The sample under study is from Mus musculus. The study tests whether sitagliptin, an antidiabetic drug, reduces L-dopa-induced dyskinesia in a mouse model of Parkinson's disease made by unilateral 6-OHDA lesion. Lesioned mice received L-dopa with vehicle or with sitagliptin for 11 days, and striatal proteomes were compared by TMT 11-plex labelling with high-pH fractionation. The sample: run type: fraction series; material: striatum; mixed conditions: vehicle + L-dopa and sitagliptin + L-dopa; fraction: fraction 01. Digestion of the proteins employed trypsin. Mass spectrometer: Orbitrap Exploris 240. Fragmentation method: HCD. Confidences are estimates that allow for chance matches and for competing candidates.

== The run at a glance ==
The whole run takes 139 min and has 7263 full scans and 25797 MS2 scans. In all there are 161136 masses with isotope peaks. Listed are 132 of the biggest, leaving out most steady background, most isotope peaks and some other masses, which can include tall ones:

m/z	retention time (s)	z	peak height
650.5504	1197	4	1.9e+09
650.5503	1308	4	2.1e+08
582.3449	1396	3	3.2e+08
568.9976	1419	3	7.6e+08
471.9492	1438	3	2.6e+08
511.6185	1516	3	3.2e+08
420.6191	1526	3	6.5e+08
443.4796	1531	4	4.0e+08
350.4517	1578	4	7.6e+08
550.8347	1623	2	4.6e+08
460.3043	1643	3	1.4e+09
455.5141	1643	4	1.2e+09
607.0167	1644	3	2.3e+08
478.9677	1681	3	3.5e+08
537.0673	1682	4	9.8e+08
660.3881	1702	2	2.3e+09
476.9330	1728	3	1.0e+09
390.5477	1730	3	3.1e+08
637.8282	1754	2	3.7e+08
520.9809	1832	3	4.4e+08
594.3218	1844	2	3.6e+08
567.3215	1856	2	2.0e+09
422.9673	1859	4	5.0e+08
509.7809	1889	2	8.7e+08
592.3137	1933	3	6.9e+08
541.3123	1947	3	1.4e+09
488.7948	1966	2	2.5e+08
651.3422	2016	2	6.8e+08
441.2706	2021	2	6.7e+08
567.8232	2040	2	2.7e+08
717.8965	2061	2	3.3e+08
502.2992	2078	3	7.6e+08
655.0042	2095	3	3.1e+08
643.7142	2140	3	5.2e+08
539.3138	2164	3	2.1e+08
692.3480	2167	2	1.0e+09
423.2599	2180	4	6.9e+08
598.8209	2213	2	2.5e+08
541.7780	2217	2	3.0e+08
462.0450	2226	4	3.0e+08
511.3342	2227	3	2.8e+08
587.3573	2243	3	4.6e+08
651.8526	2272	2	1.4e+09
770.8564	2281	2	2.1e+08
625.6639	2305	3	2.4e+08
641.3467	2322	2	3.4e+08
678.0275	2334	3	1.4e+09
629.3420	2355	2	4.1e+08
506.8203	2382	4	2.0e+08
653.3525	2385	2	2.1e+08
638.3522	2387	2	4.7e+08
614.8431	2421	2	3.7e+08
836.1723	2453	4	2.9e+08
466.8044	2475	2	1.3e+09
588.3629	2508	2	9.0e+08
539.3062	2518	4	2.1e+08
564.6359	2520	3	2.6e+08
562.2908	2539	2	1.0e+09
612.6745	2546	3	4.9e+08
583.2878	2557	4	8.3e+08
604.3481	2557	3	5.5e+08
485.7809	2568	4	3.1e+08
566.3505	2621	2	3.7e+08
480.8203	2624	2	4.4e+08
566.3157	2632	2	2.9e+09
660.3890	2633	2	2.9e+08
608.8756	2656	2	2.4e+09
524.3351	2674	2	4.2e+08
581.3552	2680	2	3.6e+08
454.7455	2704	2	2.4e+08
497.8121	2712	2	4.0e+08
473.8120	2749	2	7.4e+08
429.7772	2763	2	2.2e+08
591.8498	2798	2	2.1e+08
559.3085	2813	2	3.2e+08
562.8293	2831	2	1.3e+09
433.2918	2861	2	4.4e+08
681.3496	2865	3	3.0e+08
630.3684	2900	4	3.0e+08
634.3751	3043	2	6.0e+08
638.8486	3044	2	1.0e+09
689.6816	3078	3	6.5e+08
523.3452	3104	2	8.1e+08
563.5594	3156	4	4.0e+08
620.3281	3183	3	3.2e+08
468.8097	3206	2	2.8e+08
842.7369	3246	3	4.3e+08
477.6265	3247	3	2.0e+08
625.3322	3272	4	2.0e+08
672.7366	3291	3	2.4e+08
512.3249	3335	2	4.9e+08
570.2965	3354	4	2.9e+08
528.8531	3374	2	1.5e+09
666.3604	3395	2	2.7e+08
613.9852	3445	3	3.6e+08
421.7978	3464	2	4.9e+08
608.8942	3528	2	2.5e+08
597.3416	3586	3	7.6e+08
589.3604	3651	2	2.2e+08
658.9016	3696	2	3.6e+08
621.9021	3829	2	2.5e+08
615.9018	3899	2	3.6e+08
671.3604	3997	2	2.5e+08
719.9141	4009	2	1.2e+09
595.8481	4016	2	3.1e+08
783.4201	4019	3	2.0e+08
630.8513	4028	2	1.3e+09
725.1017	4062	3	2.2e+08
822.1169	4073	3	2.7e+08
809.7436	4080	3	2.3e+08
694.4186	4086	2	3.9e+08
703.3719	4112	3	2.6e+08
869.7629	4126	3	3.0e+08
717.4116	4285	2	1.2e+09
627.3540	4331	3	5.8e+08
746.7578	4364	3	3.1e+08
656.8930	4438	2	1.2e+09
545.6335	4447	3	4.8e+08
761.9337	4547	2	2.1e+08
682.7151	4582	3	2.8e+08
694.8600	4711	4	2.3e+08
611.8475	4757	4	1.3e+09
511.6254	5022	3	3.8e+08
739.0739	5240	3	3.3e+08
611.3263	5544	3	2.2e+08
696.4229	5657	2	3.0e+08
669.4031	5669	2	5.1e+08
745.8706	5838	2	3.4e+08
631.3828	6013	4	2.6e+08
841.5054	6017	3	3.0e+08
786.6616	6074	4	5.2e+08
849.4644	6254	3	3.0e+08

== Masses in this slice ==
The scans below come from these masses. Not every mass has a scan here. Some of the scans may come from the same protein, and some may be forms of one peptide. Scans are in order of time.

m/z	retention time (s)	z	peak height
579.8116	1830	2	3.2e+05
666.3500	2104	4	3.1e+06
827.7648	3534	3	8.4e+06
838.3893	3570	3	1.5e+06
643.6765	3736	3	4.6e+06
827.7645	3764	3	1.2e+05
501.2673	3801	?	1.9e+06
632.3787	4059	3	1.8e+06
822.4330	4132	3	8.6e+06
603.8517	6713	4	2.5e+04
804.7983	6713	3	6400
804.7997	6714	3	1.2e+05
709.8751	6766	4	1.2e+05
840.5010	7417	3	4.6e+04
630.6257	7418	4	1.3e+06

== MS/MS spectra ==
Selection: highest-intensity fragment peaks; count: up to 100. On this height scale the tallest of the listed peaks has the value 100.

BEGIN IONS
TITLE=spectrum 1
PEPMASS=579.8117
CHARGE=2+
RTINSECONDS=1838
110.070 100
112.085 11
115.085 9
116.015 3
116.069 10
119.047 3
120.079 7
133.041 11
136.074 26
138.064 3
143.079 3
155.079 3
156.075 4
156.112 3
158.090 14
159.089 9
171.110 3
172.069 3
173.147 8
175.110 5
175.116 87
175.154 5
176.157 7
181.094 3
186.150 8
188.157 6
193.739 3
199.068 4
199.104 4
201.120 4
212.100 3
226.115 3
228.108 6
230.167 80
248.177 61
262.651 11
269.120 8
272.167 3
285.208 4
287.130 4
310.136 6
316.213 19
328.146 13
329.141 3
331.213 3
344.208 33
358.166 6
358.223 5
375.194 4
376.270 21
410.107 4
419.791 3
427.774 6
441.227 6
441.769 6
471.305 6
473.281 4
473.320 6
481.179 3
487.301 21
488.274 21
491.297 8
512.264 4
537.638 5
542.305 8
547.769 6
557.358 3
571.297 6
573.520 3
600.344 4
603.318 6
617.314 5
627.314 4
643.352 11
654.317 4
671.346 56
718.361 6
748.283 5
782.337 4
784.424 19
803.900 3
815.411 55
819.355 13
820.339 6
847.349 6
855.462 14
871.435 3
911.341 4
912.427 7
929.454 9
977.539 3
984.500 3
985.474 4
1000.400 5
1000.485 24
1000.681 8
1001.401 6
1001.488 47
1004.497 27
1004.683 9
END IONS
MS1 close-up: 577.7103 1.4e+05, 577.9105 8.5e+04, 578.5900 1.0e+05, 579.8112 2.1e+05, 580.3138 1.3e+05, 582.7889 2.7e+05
First choice: [+229.1629]-NPTELAER [99%]
What each peak is:
| m/z | ion |
|---|---|
| 112.085 | Imm-R-NH3 |
| 158.090 | y1-NH3 |
| 175.116 | y1 |
| 230.167 | tag ion |
| 287.130 | y2-NH3 |
| 310.136 | int. PTE-H2O |
| 316.213 | a1 |
| 328.146 | int. PTE |
| 344.208 | b1 |
| 358.166 | y3-NH3 |
| 375.194 | y3 |
| 441.227 | int. PTEL |
| 488.274 | y4 |
| 512.264 | int. PTELA |
| 542.305 | b3 |
| 571.297 | parent-NH3(2+) |
| 617.314 | y5 |
| 643.352 | a4 |
| 654.317 | b4-NH3 |
| 671.346 | b4 |
| 718.361 | y6 |
| 784.424 | b5 |
| 815.411 | y7 |
| 855.462 | b6 |
| 984.500 | b7 |

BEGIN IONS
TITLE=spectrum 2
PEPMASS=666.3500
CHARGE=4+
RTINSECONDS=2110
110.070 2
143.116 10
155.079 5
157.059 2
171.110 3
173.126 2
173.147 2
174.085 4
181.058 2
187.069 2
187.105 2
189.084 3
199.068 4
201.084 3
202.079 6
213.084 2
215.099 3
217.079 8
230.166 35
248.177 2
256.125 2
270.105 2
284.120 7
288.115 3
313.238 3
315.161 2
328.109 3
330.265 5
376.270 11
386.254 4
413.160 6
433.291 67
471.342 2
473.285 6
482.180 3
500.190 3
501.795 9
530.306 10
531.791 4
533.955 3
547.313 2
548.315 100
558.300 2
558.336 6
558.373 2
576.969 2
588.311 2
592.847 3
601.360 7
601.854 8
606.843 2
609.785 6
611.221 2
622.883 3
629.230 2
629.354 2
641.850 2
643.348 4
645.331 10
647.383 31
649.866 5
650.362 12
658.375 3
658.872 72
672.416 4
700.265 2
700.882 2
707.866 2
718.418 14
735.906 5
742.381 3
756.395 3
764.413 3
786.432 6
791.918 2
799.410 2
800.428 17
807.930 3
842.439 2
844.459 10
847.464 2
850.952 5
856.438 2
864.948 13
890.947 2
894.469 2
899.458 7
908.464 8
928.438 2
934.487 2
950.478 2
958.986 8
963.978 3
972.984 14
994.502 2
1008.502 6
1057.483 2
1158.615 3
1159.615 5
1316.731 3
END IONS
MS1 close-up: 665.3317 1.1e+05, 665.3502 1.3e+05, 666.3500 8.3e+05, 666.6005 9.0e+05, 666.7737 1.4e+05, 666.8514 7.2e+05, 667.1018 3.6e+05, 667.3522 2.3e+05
First choice: NSLK[+229.1629]GDK[+229.1629]DPGEESEAVDGK[+229.1629] [99%]
What each peak is:
| m/z | ion |
|---|---|
| 143.116 | int. AV-CO |
| 155.079 | int. PG |
| 171.110 | int. AV |
| 174.085 | a2 |
| 187.069 | int. GE |
| 187.105 | int. VD-CO |
| 189.084 | int. ES-CO |
| 199.068 | int. ES-H2O |
| 201.084 | int. EA |
| 202.079 | b2 |
| 213.084 | int. DP |
| 215.099 | int. VD |
| 217.079 | int. ES |
| 230.166 | tag ion |
| 270.105 | int. DPG |
| 284.120 | int. PGE |
| 288.115 | int. SEA |
| 315.161 | b3 |
| 376.270 | y1 |
| 413.160 | int. PGEE |
| 433.291 | y2 |
| 471.342 | int. LK[+229.1629] |
| 473.285 | int. DK[+229.1629] |
| 500.190 | int. PGEES |
| 530.306 | y3-H2O |
| 533.955 | b11(3+) |
| 548.315 | y3 |
| 558.373 | int. SLK[+229.1629] |
| 576.969 | b12(3+) |
| 588.311 | int. DK[+229.1629]D |
| 592.847 | b7-NH3(2+) |
| 601.360 | b7(2+) |
| 629.230 | int. PGEESE |
| 645.331 | int. GDK[+229.1629]D |
| 647.383 | y4 |
| 649.866 | b8-H2O(2+) |
| 650.362 | b8-NH3(2+) |
| 658.872 | b8(2+) |
| 672.416 | b4 |
| 718.418 | y5 |
| 735.906 | b10(2+) |
| 791.918 | b11-NH3(2+) |
| 800.428 | b11(2+) |
| 844.459 | b6 |
| 847.464 | y6 |
| 856.438 | b12-NH3(2+) |
| 864.948 | b12(2+) |
| 899.458 | b13-H2O(2+) |
| 908.464 | b13(2+) |
| 934.487 | y7 |
| 963.978 | b14-H2O(2+) |
| 972.984 | b14(2+) |
| 1008.502 | b15(2+) |
| 1316.731 | b8 |

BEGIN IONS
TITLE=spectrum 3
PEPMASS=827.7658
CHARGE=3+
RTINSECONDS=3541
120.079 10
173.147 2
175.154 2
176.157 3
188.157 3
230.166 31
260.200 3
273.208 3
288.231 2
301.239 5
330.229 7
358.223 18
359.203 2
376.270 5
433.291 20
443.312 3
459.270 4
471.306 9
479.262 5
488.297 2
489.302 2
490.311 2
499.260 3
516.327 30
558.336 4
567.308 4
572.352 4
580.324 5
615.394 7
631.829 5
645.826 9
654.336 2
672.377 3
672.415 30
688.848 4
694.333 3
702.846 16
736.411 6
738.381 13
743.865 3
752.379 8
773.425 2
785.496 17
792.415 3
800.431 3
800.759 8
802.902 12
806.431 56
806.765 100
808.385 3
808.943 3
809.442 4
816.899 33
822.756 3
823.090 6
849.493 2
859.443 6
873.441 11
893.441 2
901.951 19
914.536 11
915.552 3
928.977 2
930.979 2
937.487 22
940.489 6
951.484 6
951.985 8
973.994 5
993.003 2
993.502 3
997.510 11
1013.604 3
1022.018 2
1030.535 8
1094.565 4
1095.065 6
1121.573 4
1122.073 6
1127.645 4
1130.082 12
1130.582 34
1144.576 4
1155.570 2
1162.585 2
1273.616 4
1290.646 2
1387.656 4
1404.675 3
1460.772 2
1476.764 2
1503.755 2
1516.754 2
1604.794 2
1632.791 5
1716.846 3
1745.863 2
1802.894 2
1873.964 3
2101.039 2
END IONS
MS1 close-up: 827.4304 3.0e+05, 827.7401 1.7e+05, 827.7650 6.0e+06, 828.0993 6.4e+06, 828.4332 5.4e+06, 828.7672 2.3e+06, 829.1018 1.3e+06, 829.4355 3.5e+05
First choice: [+229.1629]-QISNERGFENVELGVM[+15.9949]GK[+229.1629] [99%]
What each peak is:
| m/z | ion |
|---|---|
| 120.079 | Imm-F |
| 230.166 | tag ion |
| 330.229 | a1 |
| 358.223 | b1 |
| 376.270 | y1 |
| 433.291 | y2 |
| 443.312 | a2 |
| 471.306 | b2 |
| 479.262 | b6(2+) |
| 499.260 | b7-NH3(2+) |
| 516.327 | y3-CH4SO |
| 558.336 | b3 |
| 580.324 | y3 |
| 615.394 | y4-CH4SO |
| 645.826 | b9(2+) |
| 672.377 | b4 |
| 672.415 | y5-CH4SO |
| 694.333 | b10-NH3(2+) |
| 702.846 | b10(2+) |
| 736.411 | y5 |
| 743.865 | b11-NH3(2+) |
| 752.379 | b11(2+) |
| 785.496 | y6-CH4SO |
| 806.431 | parent-CH4SO(3+) |
| 806.765 | parent-CH4SO(3+) 13C |
| 808.385 | b12-NH3(2+) |
| 816.899 | b12(2+) |
| 849.493 | y6 |
| 873.441 | b13(2+) |
| 893.441 | b14-NH3(2+) |
| 901.951 | b14(2+) |
| 914.536 | y7-CH4SO |
| 940.489 | b6-NH3 |
| 951.484 | b15(2+) |
| 951.985 | b15(2+) 13C |
| 997.510 | b7-NH3 |
| 1013.604 | y8-CH4SO |
| 1127.645 | y9-CH4SO |
| 1144.576 | b8-NH3 |
| 1273.616 | b9-NH3 |
| 1290.646 | b9 |
| 1387.656 | b10-NH3 |
| 1404.675 | b10 |
| 1460.772 | y12-CH4SO |
| 1503.755 | b11 |
| 1604.794 | a12 |
| 1632.791 | b12 |
| 1745.863 | b13 |
| 1802.894 | b14 |

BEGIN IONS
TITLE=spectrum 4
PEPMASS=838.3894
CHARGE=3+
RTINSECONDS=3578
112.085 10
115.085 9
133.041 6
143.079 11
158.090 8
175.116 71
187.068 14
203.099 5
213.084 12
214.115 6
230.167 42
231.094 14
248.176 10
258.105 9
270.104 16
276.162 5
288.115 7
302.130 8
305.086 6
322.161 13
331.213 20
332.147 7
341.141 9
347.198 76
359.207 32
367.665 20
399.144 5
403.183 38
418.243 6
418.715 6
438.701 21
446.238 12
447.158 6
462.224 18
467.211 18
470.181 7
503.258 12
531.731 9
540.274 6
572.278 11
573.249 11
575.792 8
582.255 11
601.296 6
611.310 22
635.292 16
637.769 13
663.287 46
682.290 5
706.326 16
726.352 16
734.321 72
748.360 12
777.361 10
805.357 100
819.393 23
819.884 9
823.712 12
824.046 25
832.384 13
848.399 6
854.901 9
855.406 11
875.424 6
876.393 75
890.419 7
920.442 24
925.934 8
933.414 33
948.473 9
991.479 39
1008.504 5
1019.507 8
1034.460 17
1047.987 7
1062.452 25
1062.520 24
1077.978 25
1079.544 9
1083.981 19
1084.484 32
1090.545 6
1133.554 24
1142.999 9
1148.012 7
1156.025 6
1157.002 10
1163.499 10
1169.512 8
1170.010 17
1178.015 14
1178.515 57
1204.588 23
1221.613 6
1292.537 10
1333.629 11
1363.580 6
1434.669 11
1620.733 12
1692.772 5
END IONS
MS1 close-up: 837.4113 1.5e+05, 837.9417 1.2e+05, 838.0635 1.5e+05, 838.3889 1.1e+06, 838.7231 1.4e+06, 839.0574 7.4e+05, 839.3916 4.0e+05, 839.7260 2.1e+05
First choice: [+229.1629]-ESGC[+57.0215]AAAGETEAAAATAFRDATR [99%]
What each peak is:
| m/z | ion |
|---|---|
| 112.085 | Imm-R-NH3 |
| 115.085 | int. AA-CO |
| 133.041 | Imm-C(cam) |
| 143.079 | int. AA |
| 158.090 | y1-NH3 |
| 175.116 | y1 |
| 187.068 | int. GE |
| 203.099 | int. ET-CO |
| 213.084 | int. ET-H2O |
| 214.115 | int. AAA |
| 230.167 | tag ion |
| 231.094 | int. ET |
| 258.105 | int. AGE |
| 270.104 | int. GET-H2O |
| 276.162 | y2 |
| 288.115 | int. GET |
| 302.130 | int. TEA |
| 305.086 | int. SGC[+57.0215] |
| 331.213 | a1 |
| 347.198 | y3 |
| 359.207 | b1 |
| 418.243 | a2 |
| 418.715 | y7(2+) |
| 446.238 | b2 |
| 462.224 | y4 |
| 503.258 | b3 |
| 540.274 | y10(2+) |
| 575.792 | y11(2+) |
| 601.296 | y5-NH3 |
| 611.310 | y12(2+) |
| 635.292 | a4 |
| 663.287 | b4 |
| 706.326 | a5 |
| 726.352 | y14(2+) |
| 734.321 | b5 |
| 748.360 | y6-NH3 |
| 777.361 | a6 |
| 805.357 | b6 |
| 832.384 | parent-H2O(3+) |
| 848.399 | a7 |
| 854.901 | y17(2+) |
| 855.406 | y17(2+) 13C |
| 876.393 | b7 |
| 890.419 | y18(2+) |
| 920.442 | y8-NH3 |
| 925.934 | y19(2+) |
| 933.414 | b8 |
| 991.479 | y9-NH3 |
| 1008.504 | y9 |
| 1034.460 | y21(2+) |
| 1062.452 | b9 |
| 1062.520 | y10-NH3 |
| 1077.978 | y22(2+) |
| 1079.544 | y10 |
| 1083.981 | b20(2+) |
| 1084.484 | b20(2+) 13C |
| 1133.554 | y11-NH3 |
| 1163.499 | b10 |
| 1204.588 | y12-NH3 |
| 1221.613 | y12 |
| 1292.537 | b11 |
| 1333.629 | y13-NH3 |
| 1363.580 | b12 |
| 1434.669 | y14-NH3 |
| 1620.733 | y16-NH3 |

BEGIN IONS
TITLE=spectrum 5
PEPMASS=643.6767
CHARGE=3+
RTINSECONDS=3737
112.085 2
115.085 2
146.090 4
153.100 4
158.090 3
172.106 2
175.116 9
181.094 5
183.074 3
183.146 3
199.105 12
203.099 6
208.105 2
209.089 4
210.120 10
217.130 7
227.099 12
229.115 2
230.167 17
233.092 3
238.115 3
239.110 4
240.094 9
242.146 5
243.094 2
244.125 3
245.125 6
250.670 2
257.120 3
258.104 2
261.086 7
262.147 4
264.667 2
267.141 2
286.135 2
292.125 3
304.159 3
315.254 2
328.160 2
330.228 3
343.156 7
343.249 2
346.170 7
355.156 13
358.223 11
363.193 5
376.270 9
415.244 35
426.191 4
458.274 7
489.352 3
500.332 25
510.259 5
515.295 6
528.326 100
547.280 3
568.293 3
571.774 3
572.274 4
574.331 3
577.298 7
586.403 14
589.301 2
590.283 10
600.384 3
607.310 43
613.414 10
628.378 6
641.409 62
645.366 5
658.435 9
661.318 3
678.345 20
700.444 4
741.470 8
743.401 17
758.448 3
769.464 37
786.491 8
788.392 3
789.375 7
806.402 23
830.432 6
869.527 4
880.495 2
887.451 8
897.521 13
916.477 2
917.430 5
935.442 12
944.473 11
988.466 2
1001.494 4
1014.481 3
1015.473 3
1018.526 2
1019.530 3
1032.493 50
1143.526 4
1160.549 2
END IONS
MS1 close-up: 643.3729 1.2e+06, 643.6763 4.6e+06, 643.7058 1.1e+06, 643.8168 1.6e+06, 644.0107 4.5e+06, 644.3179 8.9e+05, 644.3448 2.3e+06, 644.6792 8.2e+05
First choice: [+229.1629]-QGLLQQPEQAPFTSR [99%]
What each peak is:
| m/z | ion |
|---|---|
| 112.085 | Imm-R-NH3 |
| 158.090 | y1-NH3 |
| 175.116 | y1 |
| 199.105 | int. PE-CO |
| 209.089 | int. PE-H2O |
| 217.130 | int. PF-CO |
| 227.099 | int. PE |
| 230.167 | tag ion |
| 240.094 | int. EQ-H2O |
| 242.146 | int. LQ |
| 245.125 | int. PF |
| 257.120 | int. QQ |
| 258.104 | int. EQ |
| 262.147 | y2 |
| 304.159 | y5(2+) |
| 330.228 | a1 |
| 346.170 | y3-NH3 |
| 355.156 | int. QPE |
| 358.223 | b1 |
| 363.193 | y3 |
| 415.244 | b2 |
| 426.191 | int. PEQA |
| 500.332 | a3 |
| 510.259 | y4 |
| 528.326 | b3 |
| 571.774 | y10-H2O(2+) |
| 572.274 | y10-H2O(2+) 13C |
| 589.301 | y5-H2O |
| 590.283 | y5-NH3 |
| 607.310 | y5 |
| 613.414 | a4 |
| 641.409 | b4 |
| 661.318 | y6-NH3 |
| 678.345 | y6 |
| 741.470 | a5 |
| 769.464 | b5 |
| 788.392 | y7-H2O |
| 789.375 | y7-NH3 |
| 806.402 | y7 |
| 869.527 | a6 |
| 880.495 | b6-NH3 |
| 897.521 | b6 |
| 917.430 | y8-H2O |
| 935.442 | y8 |
| 1014.481 | y9-H2O |
| 1015.473 | y9-NH3 |
| 1032.493 | y9 |
| 1143.526 | y10-NH3 |
| 1160.549 | y10 |

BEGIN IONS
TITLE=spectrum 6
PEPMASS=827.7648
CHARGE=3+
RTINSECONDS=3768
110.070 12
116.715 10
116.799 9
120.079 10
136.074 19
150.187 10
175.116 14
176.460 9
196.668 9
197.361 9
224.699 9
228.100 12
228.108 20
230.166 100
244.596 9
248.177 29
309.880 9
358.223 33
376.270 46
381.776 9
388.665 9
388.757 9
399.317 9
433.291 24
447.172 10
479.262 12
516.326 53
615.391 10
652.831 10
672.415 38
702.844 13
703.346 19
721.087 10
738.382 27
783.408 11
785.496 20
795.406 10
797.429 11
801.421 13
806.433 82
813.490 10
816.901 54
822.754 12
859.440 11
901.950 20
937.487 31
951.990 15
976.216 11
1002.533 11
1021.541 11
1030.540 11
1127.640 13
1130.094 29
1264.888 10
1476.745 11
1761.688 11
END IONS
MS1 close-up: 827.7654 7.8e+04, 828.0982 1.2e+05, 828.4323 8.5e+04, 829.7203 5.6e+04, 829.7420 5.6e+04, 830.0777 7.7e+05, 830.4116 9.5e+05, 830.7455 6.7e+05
Same precursor as scan 3, but 4 min later. Recurring here: scan 3's b1, b6(2+), b10(2+), b12(2+), b14(2+), y1 and y2.
First choice: [+229.1629]-QISNERGFENVELGVM[+15.9949]GK[+229.1629] [90%]
What each peak is:
| m/z | ion |
|---|---|
| 120.079 | Imm-F |
| 230.166 | tag ion |
| 358.223 | b1 |
| 376.270 | y1 |
| 433.291 | y2 |
| 479.262 | b6(2+) |
| 516.326 | y3-CH4SO |
| 615.391 | y4-CH4SO |
| 672.415 | y5-CH4SO |
| 702.844 | b10(2+) |
| 703.346 | b10(2+) 13C |
| 783.408 | b5-H2O |
| 785.496 | y6-CH4SO |
| 801.421 | b5 |
| 806.433 | parent-CH4SO(3+) |
| 816.901 | b12(2+) |
| 901.950 | b14(2+) |
| 1127.640 | y9-CH4SO |

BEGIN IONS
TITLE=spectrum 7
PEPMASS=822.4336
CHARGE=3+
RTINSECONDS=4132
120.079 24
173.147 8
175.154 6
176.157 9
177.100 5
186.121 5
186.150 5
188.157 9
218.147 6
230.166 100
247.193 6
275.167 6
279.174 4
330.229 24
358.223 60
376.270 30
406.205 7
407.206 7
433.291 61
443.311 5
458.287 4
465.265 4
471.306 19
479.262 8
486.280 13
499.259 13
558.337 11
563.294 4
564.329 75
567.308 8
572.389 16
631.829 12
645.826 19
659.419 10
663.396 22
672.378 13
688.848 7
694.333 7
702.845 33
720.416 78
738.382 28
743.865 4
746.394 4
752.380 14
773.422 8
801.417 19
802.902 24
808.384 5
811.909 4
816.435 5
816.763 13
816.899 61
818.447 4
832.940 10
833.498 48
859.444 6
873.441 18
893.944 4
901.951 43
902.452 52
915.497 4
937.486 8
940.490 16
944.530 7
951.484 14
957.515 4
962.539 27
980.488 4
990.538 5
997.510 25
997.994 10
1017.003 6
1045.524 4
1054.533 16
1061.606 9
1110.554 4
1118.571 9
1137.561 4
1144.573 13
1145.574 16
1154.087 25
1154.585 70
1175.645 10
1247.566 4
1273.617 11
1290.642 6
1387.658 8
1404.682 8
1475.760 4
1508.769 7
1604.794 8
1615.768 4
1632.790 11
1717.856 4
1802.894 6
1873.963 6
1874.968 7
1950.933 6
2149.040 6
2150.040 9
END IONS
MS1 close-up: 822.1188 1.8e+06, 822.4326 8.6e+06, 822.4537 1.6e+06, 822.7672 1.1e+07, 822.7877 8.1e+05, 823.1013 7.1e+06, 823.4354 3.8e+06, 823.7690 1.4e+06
Against scan 6, the neutral mass is about 15.99 Da lighter. Recurring here: that scan's b1, b5, b6(2+), b10(2+), b12(2+), b14(2+), y1 and y2.
First choice: [+229.1629]-QISNERGFENVELGVMGK[+229.1629] [99%]
What each peak is:
| m/z | ion |
|---|---|
| 120.079 | Imm-F |
| 230.166 | tag ion |
| 330.229 | a1 |
| 358.223 | b1 |
| 376.270 | y1 |
| 433.291 | y2 |
| 443.311 | a2 |
| 471.306 | b2 |
| 479.262 | b6(2+) |
| 499.259 | b7-NH3(2+) |
| 558.337 | b3 |
| 564.329 | y3 |
| 645.826 | b9(2+) |
| 663.396 | y4 |
| 672.378 | b4 |
| 694.333 | b10-NH3(2+) |
| 702.845 | b10(2+) |
| 720.416 | y5 |
| 743.865 | b11-NH3(2+) |
| 752.380 | b11(2+) |
| 773.422 | a5 |
| 801.417 | b5 |
| 808.384 | b12-NH3(2+) |
| 816.435 | parent-H2O(3+) |
| 816.763 | parent-NH3(3+) |
| 816.899 | b12(2+) |
| 832.940 | y13(2+) |
| 833.498 | y6 |
| 873.441 | b13(2+) |
| 901.951 | b14(2+) |
| 902.452 | b14(2+) 13C |
| 940.490 | b6-NH3 |
| 944.530 | y7-H2O |
| 951.484 | b15(2+) |
| 957.515 | b6 |
| 962.539 | y7 |
| 997.510 | b7-NH3 |
| 997.994 | y16(2+) |
| 1017.003 | b16(2+) |
| 1054.533 | y17(2+) |
| 1061.606 | y8 |
| 1144.573 | b8-NH3 |
| 1145.574 | b8-NH3 13C |
| 1175.645 | y9 |
| 1273.617 | b9-NH3 |
| 1290.642 | b9 |
| 1387.658 | b10-NH3 |
| 1404.682 | b10 |
| 1508.769 | y12 |
| 1604.794 | a12 |
| 1615.768 | b12-NH3 |
| 1632.790 | b12 |
| 1802.894 | b14 |

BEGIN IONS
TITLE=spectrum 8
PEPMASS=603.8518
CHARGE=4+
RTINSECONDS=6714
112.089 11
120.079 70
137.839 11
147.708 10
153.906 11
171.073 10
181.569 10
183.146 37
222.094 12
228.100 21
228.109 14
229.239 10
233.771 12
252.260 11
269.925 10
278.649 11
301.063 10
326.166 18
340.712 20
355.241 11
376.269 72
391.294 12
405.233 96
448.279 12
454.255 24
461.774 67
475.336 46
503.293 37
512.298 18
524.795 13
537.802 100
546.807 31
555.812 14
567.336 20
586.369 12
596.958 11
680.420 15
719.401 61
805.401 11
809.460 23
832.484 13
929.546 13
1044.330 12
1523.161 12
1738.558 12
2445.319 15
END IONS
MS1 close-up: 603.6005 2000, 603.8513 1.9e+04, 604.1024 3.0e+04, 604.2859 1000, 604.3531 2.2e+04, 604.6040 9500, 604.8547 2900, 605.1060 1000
First choice: [+229.1629]-SHILELTSIIFPIDEVK[+229.1629] [99%]
What each peak is:
| m/z | ion |
|---|---|
| 120.079 | Imm-F |
| 326.166 | int. PID |
| 340.712 | b4(2+) |
| 376.269 | y1 |
| 405.233 | b5(2+) |
| 454.255 | b2 |
| 461.774 | b6(2+) |
| 475.336 | y2 |
| 503.293 | b7-H2O(2+) |
| 512.298 | b7(2+) |
| 546.807 | b8-H2O(2+) |
| 555.812 | b8(2+) |
| 567.336 | b3 |
| 586.369 | y3-H2O |
| 680.420 | b4 |
| 719.401 | y4 |
| 809.460 | b5 |
| 832.484 | y5 |

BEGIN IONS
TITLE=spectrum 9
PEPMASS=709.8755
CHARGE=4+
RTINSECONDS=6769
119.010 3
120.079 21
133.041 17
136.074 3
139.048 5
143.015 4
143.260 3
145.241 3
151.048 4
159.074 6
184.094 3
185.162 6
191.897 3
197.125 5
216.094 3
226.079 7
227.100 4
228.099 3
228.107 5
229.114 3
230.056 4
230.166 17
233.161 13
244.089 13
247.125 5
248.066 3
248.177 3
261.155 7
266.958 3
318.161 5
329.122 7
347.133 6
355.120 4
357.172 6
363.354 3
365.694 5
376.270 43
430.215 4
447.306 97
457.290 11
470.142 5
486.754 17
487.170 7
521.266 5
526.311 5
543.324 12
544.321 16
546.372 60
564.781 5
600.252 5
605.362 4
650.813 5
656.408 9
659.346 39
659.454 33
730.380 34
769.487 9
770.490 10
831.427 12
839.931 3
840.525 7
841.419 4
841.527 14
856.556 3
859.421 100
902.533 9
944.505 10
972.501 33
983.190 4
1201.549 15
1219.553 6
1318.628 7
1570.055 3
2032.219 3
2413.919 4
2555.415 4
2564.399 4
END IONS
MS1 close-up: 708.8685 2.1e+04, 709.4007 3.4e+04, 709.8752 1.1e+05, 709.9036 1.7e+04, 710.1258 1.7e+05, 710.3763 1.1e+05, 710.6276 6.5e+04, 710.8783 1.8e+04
First choice: [+229.1629]-NLSN[+0.9840]AEIC[+57.0215]SVFLLDQNELVAK[+229.1629] [99%]
What each peak is:
| m/z | ion |
|---|---|
| 120.079 | Imm-F |
| 133.041 | Imm-C(cam) |
| 216.094 | int. DQ-CO |
| 229.114 | int. LD |
| 230.056 | int. C[+57.0215]S-H2O |
| 230.166 | tag ion |
| 233.161 | int. FL-CO |
| 244.089 | int. DQ |
| 248.066 | int. C[+57.0215]S |
| 261.155 | int. FL |
| 329.122 | int. C[+57.0215]SV-H2O |
| 347.133 | int. C[+57.0215]SV |
| 357.172 | int. LDQ |
| 376.270 | y1 |
| 447.306 | y2 |
| 457.290 | b2 |
| 487.170 | int. DQNE |
| 526.311 | b3-H2O |
| 544.321 | b3 |
| 546.372 | y3 |
| 659.346 | b4 |
| 659.454 | y4 |
| 730.380 | b5 |
| 770.490 | y5-H2O |
| 831.427 | a6 |
| 841.419 | b6-H2O |
| 859.421 | b6 |
| 902.533 | y6 |
| 944.505 | a7 |
| 972.501 | b7 |
| 1201.549 | b9-H2O |
| 1219.553 | b9 |
| 1318.628 | b10 |

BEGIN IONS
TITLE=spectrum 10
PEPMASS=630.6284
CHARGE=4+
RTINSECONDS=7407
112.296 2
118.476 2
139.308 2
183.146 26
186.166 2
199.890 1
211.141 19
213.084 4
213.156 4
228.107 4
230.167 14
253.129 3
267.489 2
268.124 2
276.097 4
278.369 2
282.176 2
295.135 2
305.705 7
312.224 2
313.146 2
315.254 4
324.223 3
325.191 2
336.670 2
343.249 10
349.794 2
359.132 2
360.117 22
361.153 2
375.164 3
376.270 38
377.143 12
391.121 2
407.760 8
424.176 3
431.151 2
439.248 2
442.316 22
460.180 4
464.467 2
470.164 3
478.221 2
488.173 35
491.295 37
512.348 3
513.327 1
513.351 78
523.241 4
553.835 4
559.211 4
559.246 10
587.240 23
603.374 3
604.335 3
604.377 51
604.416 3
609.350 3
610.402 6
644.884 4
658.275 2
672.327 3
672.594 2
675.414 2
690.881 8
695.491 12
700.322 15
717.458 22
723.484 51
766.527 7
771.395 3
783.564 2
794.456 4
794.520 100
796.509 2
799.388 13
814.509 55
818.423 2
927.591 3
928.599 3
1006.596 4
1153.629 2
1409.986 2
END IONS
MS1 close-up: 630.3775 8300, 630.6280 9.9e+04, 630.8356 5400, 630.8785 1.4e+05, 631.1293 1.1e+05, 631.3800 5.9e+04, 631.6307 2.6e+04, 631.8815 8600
First choice: [+229.1629]-LVAPLAPDM[+15.9949]QVLVIPLLDK[+229.1629] [99%]
What each peak is:
| m/z | ion |
|---|---|
| 183.146 | int. PL-CO |
| 211.141 | int. PL |
| 213.084 | int. PD |
| 213.156 | int. VL |
| 230.167 | tag ion |
| 276.097 | int. M[+15.9949]Q |
| 282.176 | int. APL |
| 312.224 | int. VLV |
| 315.254 | a1 |
| 324.223 | int. IPL |
| 343.249 | b1 |
| 360.117 | int. PDM[+15.9949] |
| 375.164 | int. M[+15.9949]QV |
| 376.270 | y1 |
| 391.121 | int. DM[+15.9949]Q |
| 407.760 | y5(2+) |
| 431.151 | int. APDM[+15.9949] |
| 439.248 | int. PLLD |
| 442.316 | b2 |
| 488.173 | int. PDM[+15.9949]Q |
| 491.295 | y2 |
| 513.351 | b3 |
| 587.240 | int. PDM[+15.9949]QV |
| 604.377 | y3 |
| 610.402 | b4 |
| 695.491 | a5 |
| 700.322 | int. PDM[+15.9949]QVL |
| 717.458 | y4 |
| 723.484 | b5 |
| 766.527 | a6 |
| 794.520 | b6 |
| 814.509 | y5 |
| 927.591 | y6 |
| 928.599 | y6 13C |
| 1006.596 | b8 |
| 1153.629 | b9 |

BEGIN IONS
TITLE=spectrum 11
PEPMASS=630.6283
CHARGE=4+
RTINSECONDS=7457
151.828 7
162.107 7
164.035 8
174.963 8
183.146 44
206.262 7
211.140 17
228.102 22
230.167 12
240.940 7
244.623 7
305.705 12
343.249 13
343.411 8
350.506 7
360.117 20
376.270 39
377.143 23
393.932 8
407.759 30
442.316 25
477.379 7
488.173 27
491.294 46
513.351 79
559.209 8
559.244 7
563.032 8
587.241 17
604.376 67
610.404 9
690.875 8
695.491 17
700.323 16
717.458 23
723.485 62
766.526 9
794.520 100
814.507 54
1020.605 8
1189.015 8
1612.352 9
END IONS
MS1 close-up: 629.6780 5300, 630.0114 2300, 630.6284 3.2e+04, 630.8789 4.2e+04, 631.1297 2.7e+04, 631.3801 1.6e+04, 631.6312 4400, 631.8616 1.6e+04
The same precursor as scan 10. The peaks in common include that scan's b5, b6, y1, y2, y3, y4, y5 and y5(2+).
First choice: [+229.1629]-LVAPLAPDM[+15.9949]QVLVIPLLDK[+229.1629] [99%]
What each peak is:
| m/z | ion |
|---|---|
| 183.146 | int. PL-CO |
| 211.140 | int. PL |
| 230.167 | tag ion |
| 343.249 | b1 |
| 360.117 | int. PDM[+15.9949] |
| 376.270 | y1 |
| 407.759 | y5(2+) |
| 442.316 | b2 |
| 488.173 | int. PDM[+15.9949]Q |
| 491.294 | y2 |
| 513.351 | b3 |
| 587.241 | int. PDM[+15.9949]QV |
| 604.376 | y3 |
| 610.404 | b4 |
| 695.491 | a5 |
| 700.323 | int. PDM[+15.9949]QVL |
| 717.458 | y4 |
| 723.485 | b5 |
| 766.526 | a6 |
| 794.520 | b6 |
| 814.507 | y5 |

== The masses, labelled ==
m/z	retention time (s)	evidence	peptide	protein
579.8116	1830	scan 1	[+229.1629]-NPTELAER	Hectd4
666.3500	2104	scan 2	NSLK[+229.1629]GDK[+229.1629]DPGEESEAVDGK[+229.1629]	Hectd4
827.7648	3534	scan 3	[+229.1629]-QISNERGFENVELGVM[+15.9949]GK[+229.1629]	Fam177a1
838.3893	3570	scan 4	[+229.1629]-ESGC[+57.0215]AAAGETEAAAATAFRDATR	Fam177a1
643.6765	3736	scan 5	[+229.1629]-QGLLQQPEQAPFTSR	Hectd4
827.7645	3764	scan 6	[+229.1629]-QISNERGFENVELGVM[+15.9949]GK[+229.1629]	Fam177a1
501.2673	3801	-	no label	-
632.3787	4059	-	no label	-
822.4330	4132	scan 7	[+229.1629]-QISNERGFENVELGVMGK[+229.1629]	Fam177a1
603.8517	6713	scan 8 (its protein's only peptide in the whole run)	[+229.1629]-SHILELTSIIFPIDEVK[+229.1629]	Atg14 (rests on one peptide)
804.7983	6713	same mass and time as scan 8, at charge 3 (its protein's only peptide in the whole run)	[+229.1629]-SHILELTSIIFPIDEVK[+229.1629]	Atg14 (rests on one peptide)
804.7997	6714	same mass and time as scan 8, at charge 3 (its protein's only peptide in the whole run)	[+229.1629]-SHILELTSIIFPIDEVK[+229.1629]	Atg14 (rests on one peptide)
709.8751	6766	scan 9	[+229.1629]-NLSN[+0.9840]AEIC[+57.0215]SVFLLDQNELVAK[+229.1629]	Pde2a
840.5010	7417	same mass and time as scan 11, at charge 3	[+229.1629]-LVAPLAPDM[+15.9949]QVLVIPLLDK[+229.1629]	Pde2a
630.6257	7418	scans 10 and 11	[+229.1629]-LVAPLAPDM[+15.9949]QVLVIPLLDK[+229.1629]	Pde2a

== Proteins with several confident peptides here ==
- Scans 1, 2 and 5: 3 peptides of HECT domain E3 ubiquitin protein ligase 4 (Hectd4, E9Q2E4). These scans cover residues 70-77, 133-147 and 1933-1951 of its 4418 residues.
- Scans 3, 4, 6 and 7: 2 peptides of Protein FAM177A1 (Fam177a1, Q8BR63). These scans cover residues 4-44 of its 207 residues.
- Scans 9, 10 and 11: 2 peptides of cGMP-dependent 3',5'-cyclic phosphodiesterase (Pde2a, Q922S4). These scans cover residues 133-151 and 422-442 of its 939 residues.